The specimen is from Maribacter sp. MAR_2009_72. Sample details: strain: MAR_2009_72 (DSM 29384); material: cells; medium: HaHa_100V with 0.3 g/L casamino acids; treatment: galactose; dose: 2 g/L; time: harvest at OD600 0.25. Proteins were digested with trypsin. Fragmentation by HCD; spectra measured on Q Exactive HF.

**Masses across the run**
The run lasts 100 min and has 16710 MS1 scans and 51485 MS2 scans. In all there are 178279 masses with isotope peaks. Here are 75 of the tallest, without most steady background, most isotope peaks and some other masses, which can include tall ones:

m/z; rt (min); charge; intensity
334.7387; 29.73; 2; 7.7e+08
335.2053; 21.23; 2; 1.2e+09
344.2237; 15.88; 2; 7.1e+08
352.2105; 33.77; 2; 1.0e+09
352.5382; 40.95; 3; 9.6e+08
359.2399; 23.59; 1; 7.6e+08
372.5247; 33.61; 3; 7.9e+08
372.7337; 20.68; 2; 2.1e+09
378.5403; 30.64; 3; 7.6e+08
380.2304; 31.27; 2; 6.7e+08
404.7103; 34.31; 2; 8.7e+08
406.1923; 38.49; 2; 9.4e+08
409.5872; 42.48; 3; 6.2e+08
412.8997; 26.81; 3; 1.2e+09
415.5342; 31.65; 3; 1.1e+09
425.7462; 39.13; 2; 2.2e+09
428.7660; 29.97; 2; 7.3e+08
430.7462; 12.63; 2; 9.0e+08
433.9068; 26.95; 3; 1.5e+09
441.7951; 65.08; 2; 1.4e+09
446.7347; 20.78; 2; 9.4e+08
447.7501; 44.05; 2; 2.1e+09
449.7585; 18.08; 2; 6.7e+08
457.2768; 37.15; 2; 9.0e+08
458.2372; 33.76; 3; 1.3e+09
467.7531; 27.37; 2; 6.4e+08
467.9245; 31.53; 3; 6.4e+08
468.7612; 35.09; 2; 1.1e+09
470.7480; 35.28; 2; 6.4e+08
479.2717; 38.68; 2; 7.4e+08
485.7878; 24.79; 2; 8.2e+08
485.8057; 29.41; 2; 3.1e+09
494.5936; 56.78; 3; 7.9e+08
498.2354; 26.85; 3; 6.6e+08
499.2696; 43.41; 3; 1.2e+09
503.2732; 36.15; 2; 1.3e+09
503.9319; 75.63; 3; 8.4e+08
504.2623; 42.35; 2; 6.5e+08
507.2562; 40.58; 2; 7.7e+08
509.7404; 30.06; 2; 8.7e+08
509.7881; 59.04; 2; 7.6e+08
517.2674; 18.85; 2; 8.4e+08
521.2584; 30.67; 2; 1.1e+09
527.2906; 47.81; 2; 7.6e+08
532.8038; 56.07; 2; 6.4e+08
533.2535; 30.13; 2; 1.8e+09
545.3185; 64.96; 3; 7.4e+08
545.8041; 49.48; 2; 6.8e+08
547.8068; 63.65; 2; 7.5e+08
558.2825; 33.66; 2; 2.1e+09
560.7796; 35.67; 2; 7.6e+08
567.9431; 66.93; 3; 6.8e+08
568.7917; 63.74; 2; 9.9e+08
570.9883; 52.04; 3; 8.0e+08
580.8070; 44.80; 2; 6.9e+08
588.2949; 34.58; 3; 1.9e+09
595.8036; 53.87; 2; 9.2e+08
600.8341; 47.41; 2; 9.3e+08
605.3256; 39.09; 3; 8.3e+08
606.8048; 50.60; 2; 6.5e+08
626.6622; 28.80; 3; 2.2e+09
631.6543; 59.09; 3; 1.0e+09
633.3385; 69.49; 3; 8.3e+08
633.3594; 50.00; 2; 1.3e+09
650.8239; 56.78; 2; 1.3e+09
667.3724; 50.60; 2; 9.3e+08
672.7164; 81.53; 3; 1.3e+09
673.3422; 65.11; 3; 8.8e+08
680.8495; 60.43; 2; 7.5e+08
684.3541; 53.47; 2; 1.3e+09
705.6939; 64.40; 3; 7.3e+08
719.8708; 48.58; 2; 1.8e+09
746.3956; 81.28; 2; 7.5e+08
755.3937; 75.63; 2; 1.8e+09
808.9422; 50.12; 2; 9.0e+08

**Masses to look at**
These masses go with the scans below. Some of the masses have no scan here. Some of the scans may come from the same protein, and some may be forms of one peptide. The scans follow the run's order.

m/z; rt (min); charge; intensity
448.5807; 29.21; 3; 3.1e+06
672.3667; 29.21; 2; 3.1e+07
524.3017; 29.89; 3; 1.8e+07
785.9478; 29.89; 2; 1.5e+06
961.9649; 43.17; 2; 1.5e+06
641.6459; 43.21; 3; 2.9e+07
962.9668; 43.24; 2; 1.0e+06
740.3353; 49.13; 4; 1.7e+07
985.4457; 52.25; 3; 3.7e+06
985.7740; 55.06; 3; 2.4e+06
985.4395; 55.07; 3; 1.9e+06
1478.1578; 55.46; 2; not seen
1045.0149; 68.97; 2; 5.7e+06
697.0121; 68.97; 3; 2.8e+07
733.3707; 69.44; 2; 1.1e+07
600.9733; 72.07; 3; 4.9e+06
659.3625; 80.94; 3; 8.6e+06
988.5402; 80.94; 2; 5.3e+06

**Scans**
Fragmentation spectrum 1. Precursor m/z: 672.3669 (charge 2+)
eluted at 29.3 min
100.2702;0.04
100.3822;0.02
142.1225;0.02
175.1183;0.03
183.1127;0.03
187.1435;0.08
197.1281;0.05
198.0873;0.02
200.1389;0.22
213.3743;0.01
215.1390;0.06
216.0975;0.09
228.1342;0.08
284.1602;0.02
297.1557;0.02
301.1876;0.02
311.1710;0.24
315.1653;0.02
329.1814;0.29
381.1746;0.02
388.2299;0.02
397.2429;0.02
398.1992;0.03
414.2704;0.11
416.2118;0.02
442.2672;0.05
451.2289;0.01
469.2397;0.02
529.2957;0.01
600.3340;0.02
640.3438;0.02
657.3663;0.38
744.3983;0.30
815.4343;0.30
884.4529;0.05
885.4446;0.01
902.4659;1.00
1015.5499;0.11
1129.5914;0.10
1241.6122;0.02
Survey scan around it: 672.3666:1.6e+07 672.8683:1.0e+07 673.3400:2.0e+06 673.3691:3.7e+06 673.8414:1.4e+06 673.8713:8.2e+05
Assignments: 175.1183 y1; 388.2299 y3; 657.3663 y6; 744.3983 y7; 815.4343 y8; 902.4659 y9; 1015.5499 y10; 1129.5914 y11; 215.1390 b2; 329.1814 b3; 442.2672 b4; 529.2957 b5; 600.3340 b6; 640.3438 y6-NH3; 884.4529 y9-H2O; 885.4446 y9-NH3; 197.1281 b2-H2O; 311.1710 b3-H2O; 187.1435 a2; 301.1876 a3; 414.2704 a4; 198.0873 internal TN-H2O; 200.1389 internal NI-CO; 216.0975 internal TN; 228.1342 internal NI; 297.1557 internal NIS-H2O; 315.1653 internal NIS; 416.2118 internal TNIS
Ranked matches:
* ITNISASPATNVR 99%
Protein: Gliding motility-associated C-terminal domain-containing protein (SAMN05192540_3848, A0A1H4UNN7, Maribacter dokdonensis)

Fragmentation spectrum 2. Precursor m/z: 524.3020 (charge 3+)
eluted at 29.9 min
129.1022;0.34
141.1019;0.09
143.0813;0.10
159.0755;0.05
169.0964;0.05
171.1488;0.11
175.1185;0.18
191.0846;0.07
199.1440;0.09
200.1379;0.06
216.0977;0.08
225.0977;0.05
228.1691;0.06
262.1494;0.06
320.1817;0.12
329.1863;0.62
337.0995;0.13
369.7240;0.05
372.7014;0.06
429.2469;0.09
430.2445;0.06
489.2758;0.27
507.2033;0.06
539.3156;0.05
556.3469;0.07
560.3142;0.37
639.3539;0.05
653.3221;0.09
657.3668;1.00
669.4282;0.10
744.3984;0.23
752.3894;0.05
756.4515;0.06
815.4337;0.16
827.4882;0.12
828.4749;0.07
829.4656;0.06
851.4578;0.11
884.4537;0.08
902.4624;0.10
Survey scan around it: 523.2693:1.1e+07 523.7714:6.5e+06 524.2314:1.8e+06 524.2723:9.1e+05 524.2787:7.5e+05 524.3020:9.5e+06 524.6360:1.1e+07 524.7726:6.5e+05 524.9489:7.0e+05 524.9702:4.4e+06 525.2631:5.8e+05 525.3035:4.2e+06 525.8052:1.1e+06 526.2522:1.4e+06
Relative to scan 1, the neutral mass is about 227.16 Da heavier. The peaks in common include that scan's y1, y6, y7, y8 and y9. Moved by the same mass: that scan's b3 to 556.3469 (b5 here), b4 to 669.4282 (b6 here), b5 to 756.4515 (b7 here), b6 to 827.4882 (b8 here).
Assignments: 175.1185 y1; 489.2758 y4; 560.3142 y5; 657.3668 y6; 329.1863 y6++; 744.3984 y7; 372.7014 y7++; 815.4337 y8; 902.4624 y9; 228.1691 b2; 556.3469 b5; 669.4282 b6; 756.4515 b7; 827.4882 b8; 639.3539 y6-H2O; 320.1817 y6-H2O++; 884.4537 y9-H2O; 539.3156 b5-NH3; 369.7240 b7-H2O++; 141.1019 internal PA-CO; 159.0755 internal SA; 169.0964 internal PA; 216.0977 internal TN
Ranked matches:
* VKITNISASPATNVR 99%
Protein: Gliding motility-associated C-terminal domain-containing protein (SAMN05192540_3848, A0A1H4UNN7, Maribacter dokdonensis)

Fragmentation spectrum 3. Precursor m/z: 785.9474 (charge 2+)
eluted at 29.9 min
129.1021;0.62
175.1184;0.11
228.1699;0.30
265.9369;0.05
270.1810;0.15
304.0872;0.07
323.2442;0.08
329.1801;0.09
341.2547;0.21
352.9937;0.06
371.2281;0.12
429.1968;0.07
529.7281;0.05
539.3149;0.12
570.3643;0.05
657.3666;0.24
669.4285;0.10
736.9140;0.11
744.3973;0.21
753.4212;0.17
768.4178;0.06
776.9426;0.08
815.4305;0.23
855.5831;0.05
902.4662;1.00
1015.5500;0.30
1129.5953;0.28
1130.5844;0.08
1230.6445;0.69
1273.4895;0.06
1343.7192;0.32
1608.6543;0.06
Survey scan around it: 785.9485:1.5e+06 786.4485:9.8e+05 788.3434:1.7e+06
Same neutral mass as scan 2, in a different charge state and at about the same time. Shared peaks include that scan's b2, b6, y1, y6, y7, y8 and y9.
Assignments: 175.1184 y1; 657.3666 y6; 744.3973 y7; 815.4305 y8; 902.4662 y9; 1015.5500 y10; 1129.5953 y11; 1230.6445 y12; 1343.7192 y13; 228.1699 b2; 341.2547 b3; 669.4285 b6; 323.2442 b3-H2O; 539.3149 b5-NH3; 776.9426 prec-H2O++; 329.1801 internal ITN
Ranked matches:
* VKITNISASPATNVR 99%
Protein: Gliding motility-associated C-terminal domain-containing protein (SAMN05192540_3848, A0A1H4UNN7, Maribacter dokdonensis)

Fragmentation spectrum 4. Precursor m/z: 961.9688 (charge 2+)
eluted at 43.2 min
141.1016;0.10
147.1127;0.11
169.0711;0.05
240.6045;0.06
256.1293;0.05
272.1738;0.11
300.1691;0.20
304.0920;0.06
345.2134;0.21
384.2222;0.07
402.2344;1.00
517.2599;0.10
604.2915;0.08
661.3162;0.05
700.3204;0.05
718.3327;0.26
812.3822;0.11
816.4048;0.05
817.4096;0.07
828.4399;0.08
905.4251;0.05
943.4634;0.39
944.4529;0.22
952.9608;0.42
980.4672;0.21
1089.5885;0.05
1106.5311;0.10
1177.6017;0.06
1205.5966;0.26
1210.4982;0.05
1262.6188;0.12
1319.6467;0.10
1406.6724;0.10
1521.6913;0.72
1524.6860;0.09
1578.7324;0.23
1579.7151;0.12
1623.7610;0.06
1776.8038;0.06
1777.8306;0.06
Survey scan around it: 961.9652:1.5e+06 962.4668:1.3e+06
Assignments: 147.1127 y1; 345.2134 y3; 402.2344 y4; 517.2599 y5; 604.2915 y6; 661.3162 y7; 718.3327 y8; 817.4096 y9; 980.4672 y10; 1210.4982 y12; 1524.6860 y15; 1623.7610 y16; 812.3822 y16++; 905.4251 y17++; 300.1691 b2; 828.4399 b7; 943.4634 b8; 1106.5311 b9; 1205.5966 b10; 1262.6188 b11; 1319.6467 b12; 1406.6724 b13; 1521.6913 b14; 1578.7324 b15; 1776.8038 b17; 384.2222 y4-H2O; 700.3204 y8-H2O; 272.1738 a2; 1177.6017 a10; 952.9608 prec-H2O++; 256.1293 internal GPT
Ranked matches:
* LWVGTRDDYVGGSDGPTK 99%
Protein: Gliding motility-associated C-terminal domain-containing protein (SAMN05192540_3848, A0A1H4UNN7, Maribacter dokdonensis)

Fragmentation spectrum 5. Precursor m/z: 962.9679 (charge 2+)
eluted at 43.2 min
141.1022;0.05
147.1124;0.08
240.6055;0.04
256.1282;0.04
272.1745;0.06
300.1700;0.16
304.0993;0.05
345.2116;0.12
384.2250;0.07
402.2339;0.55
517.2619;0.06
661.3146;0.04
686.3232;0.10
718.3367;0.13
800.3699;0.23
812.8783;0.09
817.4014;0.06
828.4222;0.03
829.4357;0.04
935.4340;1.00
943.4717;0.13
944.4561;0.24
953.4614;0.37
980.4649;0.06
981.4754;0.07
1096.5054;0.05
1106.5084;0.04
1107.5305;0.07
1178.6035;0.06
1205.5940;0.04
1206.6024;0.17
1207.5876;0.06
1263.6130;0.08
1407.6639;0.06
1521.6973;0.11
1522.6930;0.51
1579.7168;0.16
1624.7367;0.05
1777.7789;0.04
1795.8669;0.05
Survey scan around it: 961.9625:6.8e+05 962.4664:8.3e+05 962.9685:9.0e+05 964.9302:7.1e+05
Assignments: 147.1124 y1; 345.2116 y3; 402.2339 y4; 517.2619 y5; 661.3146 y7; 718.3367 y8; 817.4014 y9; 980.4649 y10; 300.1700 b2; 943.4717 b8; 1106.5084 b9; 1205.5940 b10; 1521.6973 b14; 384.2250 y4-H2O; 800.3699 y9-NH3; 272.1745 a2; 953.4614 prec-NH3++; 256.1282 internal GPT; 981.4754 y10 isotope; 1206.6024 b10 isotope; 1522.6930 b14 isotope
Ranked matches:
* LWVGTRDDYVGGSDGPTK via the M+2 peak 99%
Protein: Gliding motility-associated C-terminal domain-containing protein (SAMN05192540_3848, A0A1H4UNN7, Maribacter dokdonensis)

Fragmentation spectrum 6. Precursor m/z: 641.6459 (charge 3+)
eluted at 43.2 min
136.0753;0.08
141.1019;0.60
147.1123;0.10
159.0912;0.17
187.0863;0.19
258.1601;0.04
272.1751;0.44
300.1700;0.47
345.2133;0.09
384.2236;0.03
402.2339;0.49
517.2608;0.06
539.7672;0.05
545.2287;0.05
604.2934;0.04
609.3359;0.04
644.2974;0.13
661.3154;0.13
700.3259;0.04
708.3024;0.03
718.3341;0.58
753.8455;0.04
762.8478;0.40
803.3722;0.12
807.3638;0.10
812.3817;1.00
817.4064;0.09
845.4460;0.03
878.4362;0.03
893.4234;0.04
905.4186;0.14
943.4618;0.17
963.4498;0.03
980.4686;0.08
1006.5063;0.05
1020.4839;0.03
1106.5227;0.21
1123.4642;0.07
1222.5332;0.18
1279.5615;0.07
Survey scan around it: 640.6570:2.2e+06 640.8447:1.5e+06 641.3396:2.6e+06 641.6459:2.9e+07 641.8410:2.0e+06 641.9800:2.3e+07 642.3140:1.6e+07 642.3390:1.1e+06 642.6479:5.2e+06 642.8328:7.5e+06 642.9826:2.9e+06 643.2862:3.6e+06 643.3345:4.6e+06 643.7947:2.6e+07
Same neutral mass as scan 4, at another charge and at about the same time. The peaks in common include scan 4's y5, y6, y7, y8, y9, y10, y16++ and y17++.
Assignments: 147.1123 y1; 345.2133 y3; 402.2339 y4; 517.2608 y5; 604.2934 y6; 661.3154 y7; 718.3341 y8; 817.4064 y9; 980.4686 y10; 762.8478 y15++; 812.3817 y16++; 905.4186 y17++; 300.1700 b2; 943.4618 b8; 1106.5227 b9; 384.2236 y4-H2O; 700.3259 y8-H2O; 963.4498 y10-NH3; 753.8455 y15-H2O++; 803.3722 y16-H2O++; 272.1751 a2; 136.0753 imm Y; 159.0912 imm W
Ranked matches:
* LWVGTRDDYVGGSDGPTK 99%
Protein: Gliding motility-associated C-terminal domain-containing protein (SAMN05192540_3848, A0A1H4UNN7, Maribacter dokdonensis)

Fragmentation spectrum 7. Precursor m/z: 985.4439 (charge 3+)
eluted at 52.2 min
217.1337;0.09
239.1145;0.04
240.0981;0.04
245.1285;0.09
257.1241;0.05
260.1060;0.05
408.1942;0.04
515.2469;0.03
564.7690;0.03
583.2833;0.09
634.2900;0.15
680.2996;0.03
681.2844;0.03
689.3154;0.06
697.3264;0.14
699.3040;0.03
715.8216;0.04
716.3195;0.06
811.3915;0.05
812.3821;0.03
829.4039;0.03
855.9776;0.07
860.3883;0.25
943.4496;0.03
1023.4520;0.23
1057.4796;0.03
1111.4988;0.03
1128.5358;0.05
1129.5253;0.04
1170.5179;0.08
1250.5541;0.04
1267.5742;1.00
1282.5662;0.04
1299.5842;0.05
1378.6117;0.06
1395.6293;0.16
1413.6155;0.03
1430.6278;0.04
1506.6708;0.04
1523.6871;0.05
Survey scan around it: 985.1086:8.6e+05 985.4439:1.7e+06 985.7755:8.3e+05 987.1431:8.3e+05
Assignments: 583.2833 y5; 697.3264 y6; 860.3883 y7; 1023.4520 y8; 1170.5179 y9; 1267.5742 y10; 634.2900 y10++; 1395.6293 y11; 1523.6871 y12; 515.2469 b6; 716.3195 b8; 829.4039 b9; 943.4496 b10; 1057.4796 b11; 1128.5358 b12; 1299.5842 b14; 1430.6278 b15; 680.2996 y6-NH3; 1250.5541 y10-NH3; 1378.6117 y11-NH3; 689.3154 y11-H2O++; 1506.6708 y12-NH3; 811.3915 b9-H2O; 812.3821 b9-NH3; 1111.4988 b12-NH3; 1282.5662 b14-NH3; 1413.6155 b15-NH3; 217.1337 internal PF-CO; 245.1285 internal PF; 257.1241 internal QQ; 260.1060 internal MQ; 408.1942 internal PFY
Ranked matches:
* IGSGAENSINNAGNMQQPFYYNGSTYR via the M+1 peak 99%
Protein: Gliding motility-associated C-terminal domain-containing protein (SAMN05192540_3848, A0A1H4UNN7, Maribacter dokdonensis)

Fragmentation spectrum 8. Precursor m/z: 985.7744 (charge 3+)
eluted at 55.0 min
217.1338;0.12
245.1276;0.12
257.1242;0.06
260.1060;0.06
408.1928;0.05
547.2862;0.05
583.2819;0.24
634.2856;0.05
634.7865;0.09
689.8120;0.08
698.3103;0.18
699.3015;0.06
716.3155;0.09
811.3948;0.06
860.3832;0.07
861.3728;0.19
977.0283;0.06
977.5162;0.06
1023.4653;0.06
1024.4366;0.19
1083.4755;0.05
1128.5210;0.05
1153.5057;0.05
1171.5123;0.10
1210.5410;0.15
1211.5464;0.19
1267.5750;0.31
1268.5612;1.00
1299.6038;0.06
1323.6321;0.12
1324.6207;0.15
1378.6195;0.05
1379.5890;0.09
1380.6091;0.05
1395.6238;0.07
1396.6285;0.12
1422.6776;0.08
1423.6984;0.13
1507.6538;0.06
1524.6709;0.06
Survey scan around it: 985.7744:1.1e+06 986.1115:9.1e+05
Assignments: 583.2819 y5; 698.3103 y6; 861.3728 y7; 1024.4366 y8; 1171.5123 y9; 1268.5612 y10; 634.7865 y10++; 1396.6285 y11; 1524.6709 y12; 716.3155 b8; 1128.5210 b12; 1299.6038 b14; 1153.5057 y9-H2O; 1378.6195 y11-H2O; 1379.5890 y11-NH3; 689.8120 y11-H2O++; 1507.6538 y12-NH3; 1211.5464 y21-H2O++; 699.3015 b8-NH3; 811.3948 b9-H2O; 217.1338 internal PF-CO; 245.1276 internal PF; 257.1242 internal QQ; 260.1060 internal MQ; 408.1928 internal PFY
Ranked matches:
* IGSGAENSINNAGNMQQPFYYN(+0.98)GSTYR via the M+1 peak 90%
Protein: Gliding motility-associated C-terminal domain-containing protein (SAMN05192540_3848, A0A1H4UNN7, Maribacter dokdonensis)

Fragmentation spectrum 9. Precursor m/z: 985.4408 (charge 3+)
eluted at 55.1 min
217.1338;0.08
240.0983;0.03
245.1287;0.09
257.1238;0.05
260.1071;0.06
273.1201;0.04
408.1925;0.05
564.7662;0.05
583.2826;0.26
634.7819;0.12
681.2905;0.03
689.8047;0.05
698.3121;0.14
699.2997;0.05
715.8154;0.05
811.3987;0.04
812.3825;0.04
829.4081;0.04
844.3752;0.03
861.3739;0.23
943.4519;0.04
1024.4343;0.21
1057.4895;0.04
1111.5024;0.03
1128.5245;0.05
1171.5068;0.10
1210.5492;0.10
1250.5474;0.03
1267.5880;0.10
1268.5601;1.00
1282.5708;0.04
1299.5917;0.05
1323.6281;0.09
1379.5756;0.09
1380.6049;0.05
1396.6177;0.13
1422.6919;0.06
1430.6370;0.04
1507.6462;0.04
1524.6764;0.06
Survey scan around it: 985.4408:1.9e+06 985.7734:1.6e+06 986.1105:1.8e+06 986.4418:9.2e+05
Assignments: 583.2826 y5; 698.3121 y6; 861.3739 y7; 1024.4343 y8; 1171.5068 y9; 1268.5601 y10; 634.7819 y10++; 1396.6177 y11; 1524.6764 y12; 829.4081 b9; 943.4519 b10; 1057.4895 b11; 1128.5245 b12; 1299.5917 b14; 1430.6370 b15; 681.2905 y6-NH3; 1250.5474 y10-H2O; 1379.5756 y11-NH3; 689.8047 y11-H2O++; 1507.6462 y12-NH3; 699.2997 b8-NH3; 811.3987 b9-H2O; 812.3825 b9-NH3; 1111.5024 b12-NH3; 1282.5708 b14-NH3; 217.1338 internal PF-CO; 245.1287 internal PF; 257.1238 internal QQ; 260.1071 internal MQ; 273.1201 internal GSGA; 408.1925 internal PFY
Ranked matches:
* IGSGAENSINNAGNMQQPFYYN(+0.98)GSTYR 99%
Protein: Gliding motility-associated C-terminal domain-containing protein (SAMN05192540_3848, A0A1H4UNN7, Maribacter dokdonensis)

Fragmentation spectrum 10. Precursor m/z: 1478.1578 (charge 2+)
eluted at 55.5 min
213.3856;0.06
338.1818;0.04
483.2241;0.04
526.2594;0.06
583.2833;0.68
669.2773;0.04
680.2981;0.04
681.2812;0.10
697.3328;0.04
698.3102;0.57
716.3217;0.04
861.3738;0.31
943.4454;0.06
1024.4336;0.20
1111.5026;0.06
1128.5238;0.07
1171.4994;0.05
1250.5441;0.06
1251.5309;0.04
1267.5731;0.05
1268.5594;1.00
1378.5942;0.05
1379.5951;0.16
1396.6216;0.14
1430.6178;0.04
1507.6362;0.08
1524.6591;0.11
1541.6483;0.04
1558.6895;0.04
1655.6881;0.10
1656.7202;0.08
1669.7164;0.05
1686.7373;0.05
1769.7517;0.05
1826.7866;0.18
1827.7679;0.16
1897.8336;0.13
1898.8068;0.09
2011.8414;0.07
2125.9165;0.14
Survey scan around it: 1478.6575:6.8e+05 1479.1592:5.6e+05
Assignments: 338.1818 y2; 526.2594 y4; 583.2833 y5; 698.3102 y6; 861.3738 y7; 1024.4336 y8; 1171.4994 y9; 1268.5594 y10; 1396.6216 y11; 1524.6591 y12; 1655.6881 y13; 1769.7517 y14; 1826.7866 y15; 1897.8336 y16; 2011.8414 y17; 2125.9165 y18; 716.3217 b8; 943.4454 b10; 1128.5238 b12; 1430.6178 b15; 1558.6895 b16; 1686.7373 b17; 680.2981 y6-H2O; 681.2812 y6-NH3; 1250.5441 y10-H2O; 1251.5309 y10-NH3; 1378.5942 y11-H2O; 1379.5951 y11-NH3; 1507.6362 y12-NH3; 1111.5026 b12-NH3; 1541.6483 b16-NH3; 1669.7164 b17-NH3
Ranked matches:
* IGSGAENSINNAGNMQQPFYYN(+0.98)GSTYR via the M+1 peak 90%
Protein: Gliding motility-associated C-terminal domain-containing protein (SAMN05192540_3848, A0A1H4UNN7, Maribacter dokdonensis)

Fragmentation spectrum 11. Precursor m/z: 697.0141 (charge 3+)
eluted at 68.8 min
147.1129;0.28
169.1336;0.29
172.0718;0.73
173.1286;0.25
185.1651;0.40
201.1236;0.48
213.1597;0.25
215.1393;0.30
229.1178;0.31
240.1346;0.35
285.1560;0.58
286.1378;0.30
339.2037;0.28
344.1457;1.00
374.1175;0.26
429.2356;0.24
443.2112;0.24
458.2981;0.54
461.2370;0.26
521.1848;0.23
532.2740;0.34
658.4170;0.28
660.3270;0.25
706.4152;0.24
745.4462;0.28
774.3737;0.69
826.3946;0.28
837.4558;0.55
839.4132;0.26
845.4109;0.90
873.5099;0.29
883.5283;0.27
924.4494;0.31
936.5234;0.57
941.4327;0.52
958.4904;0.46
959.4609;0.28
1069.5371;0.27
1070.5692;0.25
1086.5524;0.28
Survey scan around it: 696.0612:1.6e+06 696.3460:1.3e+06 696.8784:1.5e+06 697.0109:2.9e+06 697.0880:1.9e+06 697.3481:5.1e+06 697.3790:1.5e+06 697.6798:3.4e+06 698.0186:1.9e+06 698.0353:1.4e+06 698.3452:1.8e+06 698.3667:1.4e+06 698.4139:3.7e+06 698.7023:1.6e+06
Assignments: 147.1129 y1; 461.2370 y4; 532.2740 y5; 660.3270 y6; 774.3737 y7; 845.4109 y8; 958.4904 y9; 1086.5524 y10; 172.0718 b2; 285.1560 b3; 201.1236 y2-NH3; 1069.5371 y10-NH3; 344.1457 internal VDE; 374.1175 internal DEE; 521.1848 internal DEEF
Ranked matches:
* GNLVDEEFVQIANQADQAK 99%
Protein: Gliding motility-associated C-terminal domain-containing protein (SAMN05192540_3848, A0A1H4UNN7, Maribacter dokdonensis)

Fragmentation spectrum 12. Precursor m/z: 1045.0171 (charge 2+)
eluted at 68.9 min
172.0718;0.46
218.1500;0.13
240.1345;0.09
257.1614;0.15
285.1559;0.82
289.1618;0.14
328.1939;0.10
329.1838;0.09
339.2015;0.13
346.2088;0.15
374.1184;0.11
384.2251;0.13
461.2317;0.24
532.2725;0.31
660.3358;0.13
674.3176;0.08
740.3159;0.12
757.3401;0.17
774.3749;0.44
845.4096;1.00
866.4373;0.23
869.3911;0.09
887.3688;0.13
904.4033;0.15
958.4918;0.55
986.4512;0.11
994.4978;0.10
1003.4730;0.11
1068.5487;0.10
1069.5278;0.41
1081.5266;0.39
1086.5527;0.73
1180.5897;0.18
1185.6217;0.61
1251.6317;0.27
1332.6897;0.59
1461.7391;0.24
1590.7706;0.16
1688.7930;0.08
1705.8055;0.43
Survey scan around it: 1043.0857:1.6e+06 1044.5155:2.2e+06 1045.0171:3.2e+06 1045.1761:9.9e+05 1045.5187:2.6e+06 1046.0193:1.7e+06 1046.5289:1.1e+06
Same neutral mass as scan 11, in a different charge state and at about the same time. Shared peaks include scan 11's b3, y4, y5, y6, y7, y8, y9 and y10.
Assignments: 218.1500 y2; 346.2088 y3; 461.2317 y4; 532.2725 y5; 660.3358 y6; 774.3749 y7; 845.4096 y8; 958.4918 y9; 1086.5527 y10; 1185.6217 y11; 1332.6897 y12; 1461.7391 y13; 1590.7706 y14; 1705.8055 y15; 172.0718 b2; 285.1559 b3; 384.2251 b4; 757.3401 b7; 904.4033 b8; 1003.4730 b9; 329.1838 y3-NH3; 1068.5487 y10-H2O; 1069.5278 y10-NH3; 740.3159 b7-NH3; 986.4512 b9-NH3; 257.1614 a3; 374.1184 internal DEE
Ranked matches:
* GNLVDEEFVQIANQADQAK 99%
Protein: Gliding motility-associated C-terminal domain-containing protein (SAMN05192540_3848, A0A1H4UNN7, Maribacter dokdonensis)

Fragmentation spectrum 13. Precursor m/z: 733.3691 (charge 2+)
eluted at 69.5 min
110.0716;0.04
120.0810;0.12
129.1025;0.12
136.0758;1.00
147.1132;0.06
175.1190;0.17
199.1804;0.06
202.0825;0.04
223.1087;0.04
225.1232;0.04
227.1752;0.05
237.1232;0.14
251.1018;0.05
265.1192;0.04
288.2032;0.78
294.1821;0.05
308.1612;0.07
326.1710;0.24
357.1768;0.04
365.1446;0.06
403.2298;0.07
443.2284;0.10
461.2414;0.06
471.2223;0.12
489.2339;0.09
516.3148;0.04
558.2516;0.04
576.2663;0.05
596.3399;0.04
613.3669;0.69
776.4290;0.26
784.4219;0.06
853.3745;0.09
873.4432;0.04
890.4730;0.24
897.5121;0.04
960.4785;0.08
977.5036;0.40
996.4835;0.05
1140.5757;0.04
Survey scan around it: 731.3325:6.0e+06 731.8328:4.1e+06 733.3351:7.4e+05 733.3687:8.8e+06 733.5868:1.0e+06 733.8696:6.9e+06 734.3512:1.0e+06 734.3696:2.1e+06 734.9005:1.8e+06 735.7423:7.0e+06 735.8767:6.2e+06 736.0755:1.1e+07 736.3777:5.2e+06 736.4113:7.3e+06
Assignments: 175.1190 y1; 288.2032 y2; 403.2298 y3; 516.3148 y4; 613.3669 y5; 776.4290 y6; 890.4730 y7; 977.5036 y8; 1140.5757 y9; 225.1232 b2; 326.1710 b3; 489.2339 b4; 576.2663 b5; 853.3745 b7; 596.3399 y5-NH3; 873.4432 y7-NH3; 960.4785 y8-NH3; 308.1612 b3-H2O; 471.2223 b4-H2O; 558.2516 b5-H2O; 461.2414 a4; 202.0825 internal SN; 223.1087 internal YS-CO; 237.1232 internal TY-CO; 251.1018 internal YS; 265.1192 internal TY; 365.1446 internal YSN; 136.0758 imm Y
Ranked matches:
* (-17.03)-QLTYSNYPLDIR 99%
Protein: Gliding motility-associated C-terminal domain-containing protein (SAMN05192540_3848, A0A1H4UNN7, Maribacter dokdonensis)

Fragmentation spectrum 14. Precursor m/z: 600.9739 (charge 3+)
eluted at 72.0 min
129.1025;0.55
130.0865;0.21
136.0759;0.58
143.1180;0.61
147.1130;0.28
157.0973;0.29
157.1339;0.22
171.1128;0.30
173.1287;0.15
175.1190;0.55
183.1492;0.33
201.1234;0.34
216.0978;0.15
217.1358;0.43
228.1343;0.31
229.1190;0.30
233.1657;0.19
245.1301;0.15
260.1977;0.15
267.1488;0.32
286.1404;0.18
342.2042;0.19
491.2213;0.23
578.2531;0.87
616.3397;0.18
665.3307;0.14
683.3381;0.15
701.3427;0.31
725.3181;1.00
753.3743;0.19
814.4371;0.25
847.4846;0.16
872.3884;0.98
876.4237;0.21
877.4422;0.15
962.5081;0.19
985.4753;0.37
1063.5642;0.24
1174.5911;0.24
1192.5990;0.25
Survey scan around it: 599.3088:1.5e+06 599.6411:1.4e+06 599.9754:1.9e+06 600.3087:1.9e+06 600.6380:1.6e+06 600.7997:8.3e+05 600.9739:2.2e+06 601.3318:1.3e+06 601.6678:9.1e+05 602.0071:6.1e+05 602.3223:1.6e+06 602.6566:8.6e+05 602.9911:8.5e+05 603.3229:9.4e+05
Assignments: 175.1190 y1; 491.2213 y4; 578.2531 y5; 725.3181 y6; 872.3884 y7; 985.4753 y8; 201.1234 b2; 701.3427 b7; 814.4371 b8; 683.3381 b7-H2O; 173.1287 a2
Ranked matches:
* ISTAQEAILFFSNSDR via the M+2 peak 99%
Protein: Gliding motility-associated C-terminal domain-containing protein (SAMN05192540_3848, A0A1H4UNN7, Maribacter dokdonensis)

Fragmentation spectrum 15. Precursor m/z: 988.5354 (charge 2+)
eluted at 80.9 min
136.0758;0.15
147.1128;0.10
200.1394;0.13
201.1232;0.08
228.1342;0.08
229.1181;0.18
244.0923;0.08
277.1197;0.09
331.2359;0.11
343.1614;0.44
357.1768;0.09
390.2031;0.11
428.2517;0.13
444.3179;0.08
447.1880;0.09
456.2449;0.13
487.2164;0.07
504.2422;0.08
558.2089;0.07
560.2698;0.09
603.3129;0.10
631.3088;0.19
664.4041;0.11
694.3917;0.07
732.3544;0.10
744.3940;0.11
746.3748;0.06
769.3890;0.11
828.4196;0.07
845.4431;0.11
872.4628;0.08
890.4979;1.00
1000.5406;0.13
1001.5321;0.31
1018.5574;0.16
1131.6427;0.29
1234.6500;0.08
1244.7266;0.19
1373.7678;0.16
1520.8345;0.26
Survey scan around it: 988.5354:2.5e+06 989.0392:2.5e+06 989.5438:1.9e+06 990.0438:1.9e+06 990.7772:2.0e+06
Assignments: 147.1128 y1; 331.2359 y3; 444.3179 y4; 664.4041 y6; 890.4979 y8; 1018.5574 y9; 1131.6427 y10; 1244.7266 y11; 1373.7678 y12; 1520.8345 y13; 229.1181 b2; 343.1614 b3; 456.2449 b4; 603.3129 b5; 732.3544 b6; 845.4431 b7; 1000.5406 y9-H2O; 1001.5321 y9-NH3; 828.4196 b7-NH3; 201.1232 a2; 428.2517 a4; 200.1394 internal NI-CO; 228.1342 internal NI; 244.0923 internal EN; 277.1197 internal FE; 357.1768 internal ENI; 390.2031 internal IFE; 447.1880 internal PEGY; 504.2422 internal ENIF; 560.2698 internal PEGYI; 631.3088 internal PEGYIA; 136.0758 imm Y
Ranked matches:
* VENIFELLQPEGYIAIK 90%
Protein: Gliding motility-associated C-terminal domain-containing protein (SAMN05192540_3848, A0A1H4UNN7, Maribacter dokdonensis)

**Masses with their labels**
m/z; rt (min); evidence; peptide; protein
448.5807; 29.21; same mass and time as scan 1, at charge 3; ITNISASPATNVR; Gliding motility-associated C-terminal domain-containing protein (A0A1H4UNN7)
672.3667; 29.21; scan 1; ITNISASPATNVR; Gliding motility-associated C-terminal domain-containing protein (A0A1H4UNN7)
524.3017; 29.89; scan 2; VKITNISASPATNVR; Gliding motility-associated C-terminal domain-containing protein (A0A1H4UNN7)
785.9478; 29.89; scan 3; VKITNISASPATNVR; Gliding motility-associated C-terminal domain-containing protein (A0A1H4UNN7)
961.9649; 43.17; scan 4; LWVGTRDDYVGGSDGPTK; Gliding motility-associated C-terminal domain-containing protein (A0A1H4UNN7)
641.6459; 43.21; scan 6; LWVGTRDDYVGGSDGPTK; Gliding motility-associated C-terminal domain-containing protein (A0A1H4UNN7)
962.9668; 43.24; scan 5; LWVGTRDDYVGGSDGPTK via the M+2 peak; Gliding motility-associated C-terminal domain-containing protein (A0A1H4UNN7)
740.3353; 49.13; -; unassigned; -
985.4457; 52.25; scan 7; IGSGAENSINNAGNMQQPFYYNGSTYR via the M+1 peak; Gliding motility-associated C-terminal domain-containing protein (A0A1H4UNN7)
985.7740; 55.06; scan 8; IGSGAENSINNAGNMQQPFYYN(+0.98)GSTYR via the M+1 peak; Gliding motility-associated C-terminal domain-containing protein (A0A1H4UNN7)
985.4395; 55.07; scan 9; IGSGAENSINNAGNMQQPFYYN(+0.98)GSTYR; Gliding motility-associated C-terminal domain-containing protein (A0A1H4UNN7)
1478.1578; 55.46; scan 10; IGSGAENSINNAGNMQQPFYYN(+0.98)GSTYR via the M+1 peak; Gliding motility-associated C-terminal domain-containing protein (A0A1H4UNN7)
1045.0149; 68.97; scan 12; GNLVDEEFVQIANQADQAK; Gliding motility-associated C-terminal domain-containing protein (A0A1H4UNN7)
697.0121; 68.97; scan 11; GNLVDEEFVQIANQADQAK; Gliding motility-associated C-terminal domain-containing protein (A0A1H4UNN7)
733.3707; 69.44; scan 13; (-17.03)-QLTYSNYPLDIR; Gliding motility-associated C-terminal domain-containing protein (A0A1H4UNN7)
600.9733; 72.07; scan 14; ISTAQEAILFFSNSDR via the M+2 peak; Gliding motility-associated C-terminal domain-containing protein (A0A1H4UNN7)
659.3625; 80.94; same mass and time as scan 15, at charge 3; VENIFELLQPEGYIAIK; Gliding motility-associated C-terminal domain-containing protein (A0A1H4UNN7)
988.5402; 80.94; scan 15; VENIFELLQPEGYIAIK; Gliding motility-associated C-terminal domain-containing protein (A0A1H4UNN7)

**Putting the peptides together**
- Scans 1, 2, 3, 4, 5, 6, 7, 8, 9, 10, 11, 12, 13, 14 and 15: 8 peptides of Gliding motility-associated C-terminal domain-containing protein (SAMN05192540_3848, A0A1H4UNN7, Maribacter dokdonensis). These scans cover residues 36-74, 136-185, 188-206 and 210-225 of its 1300 residues.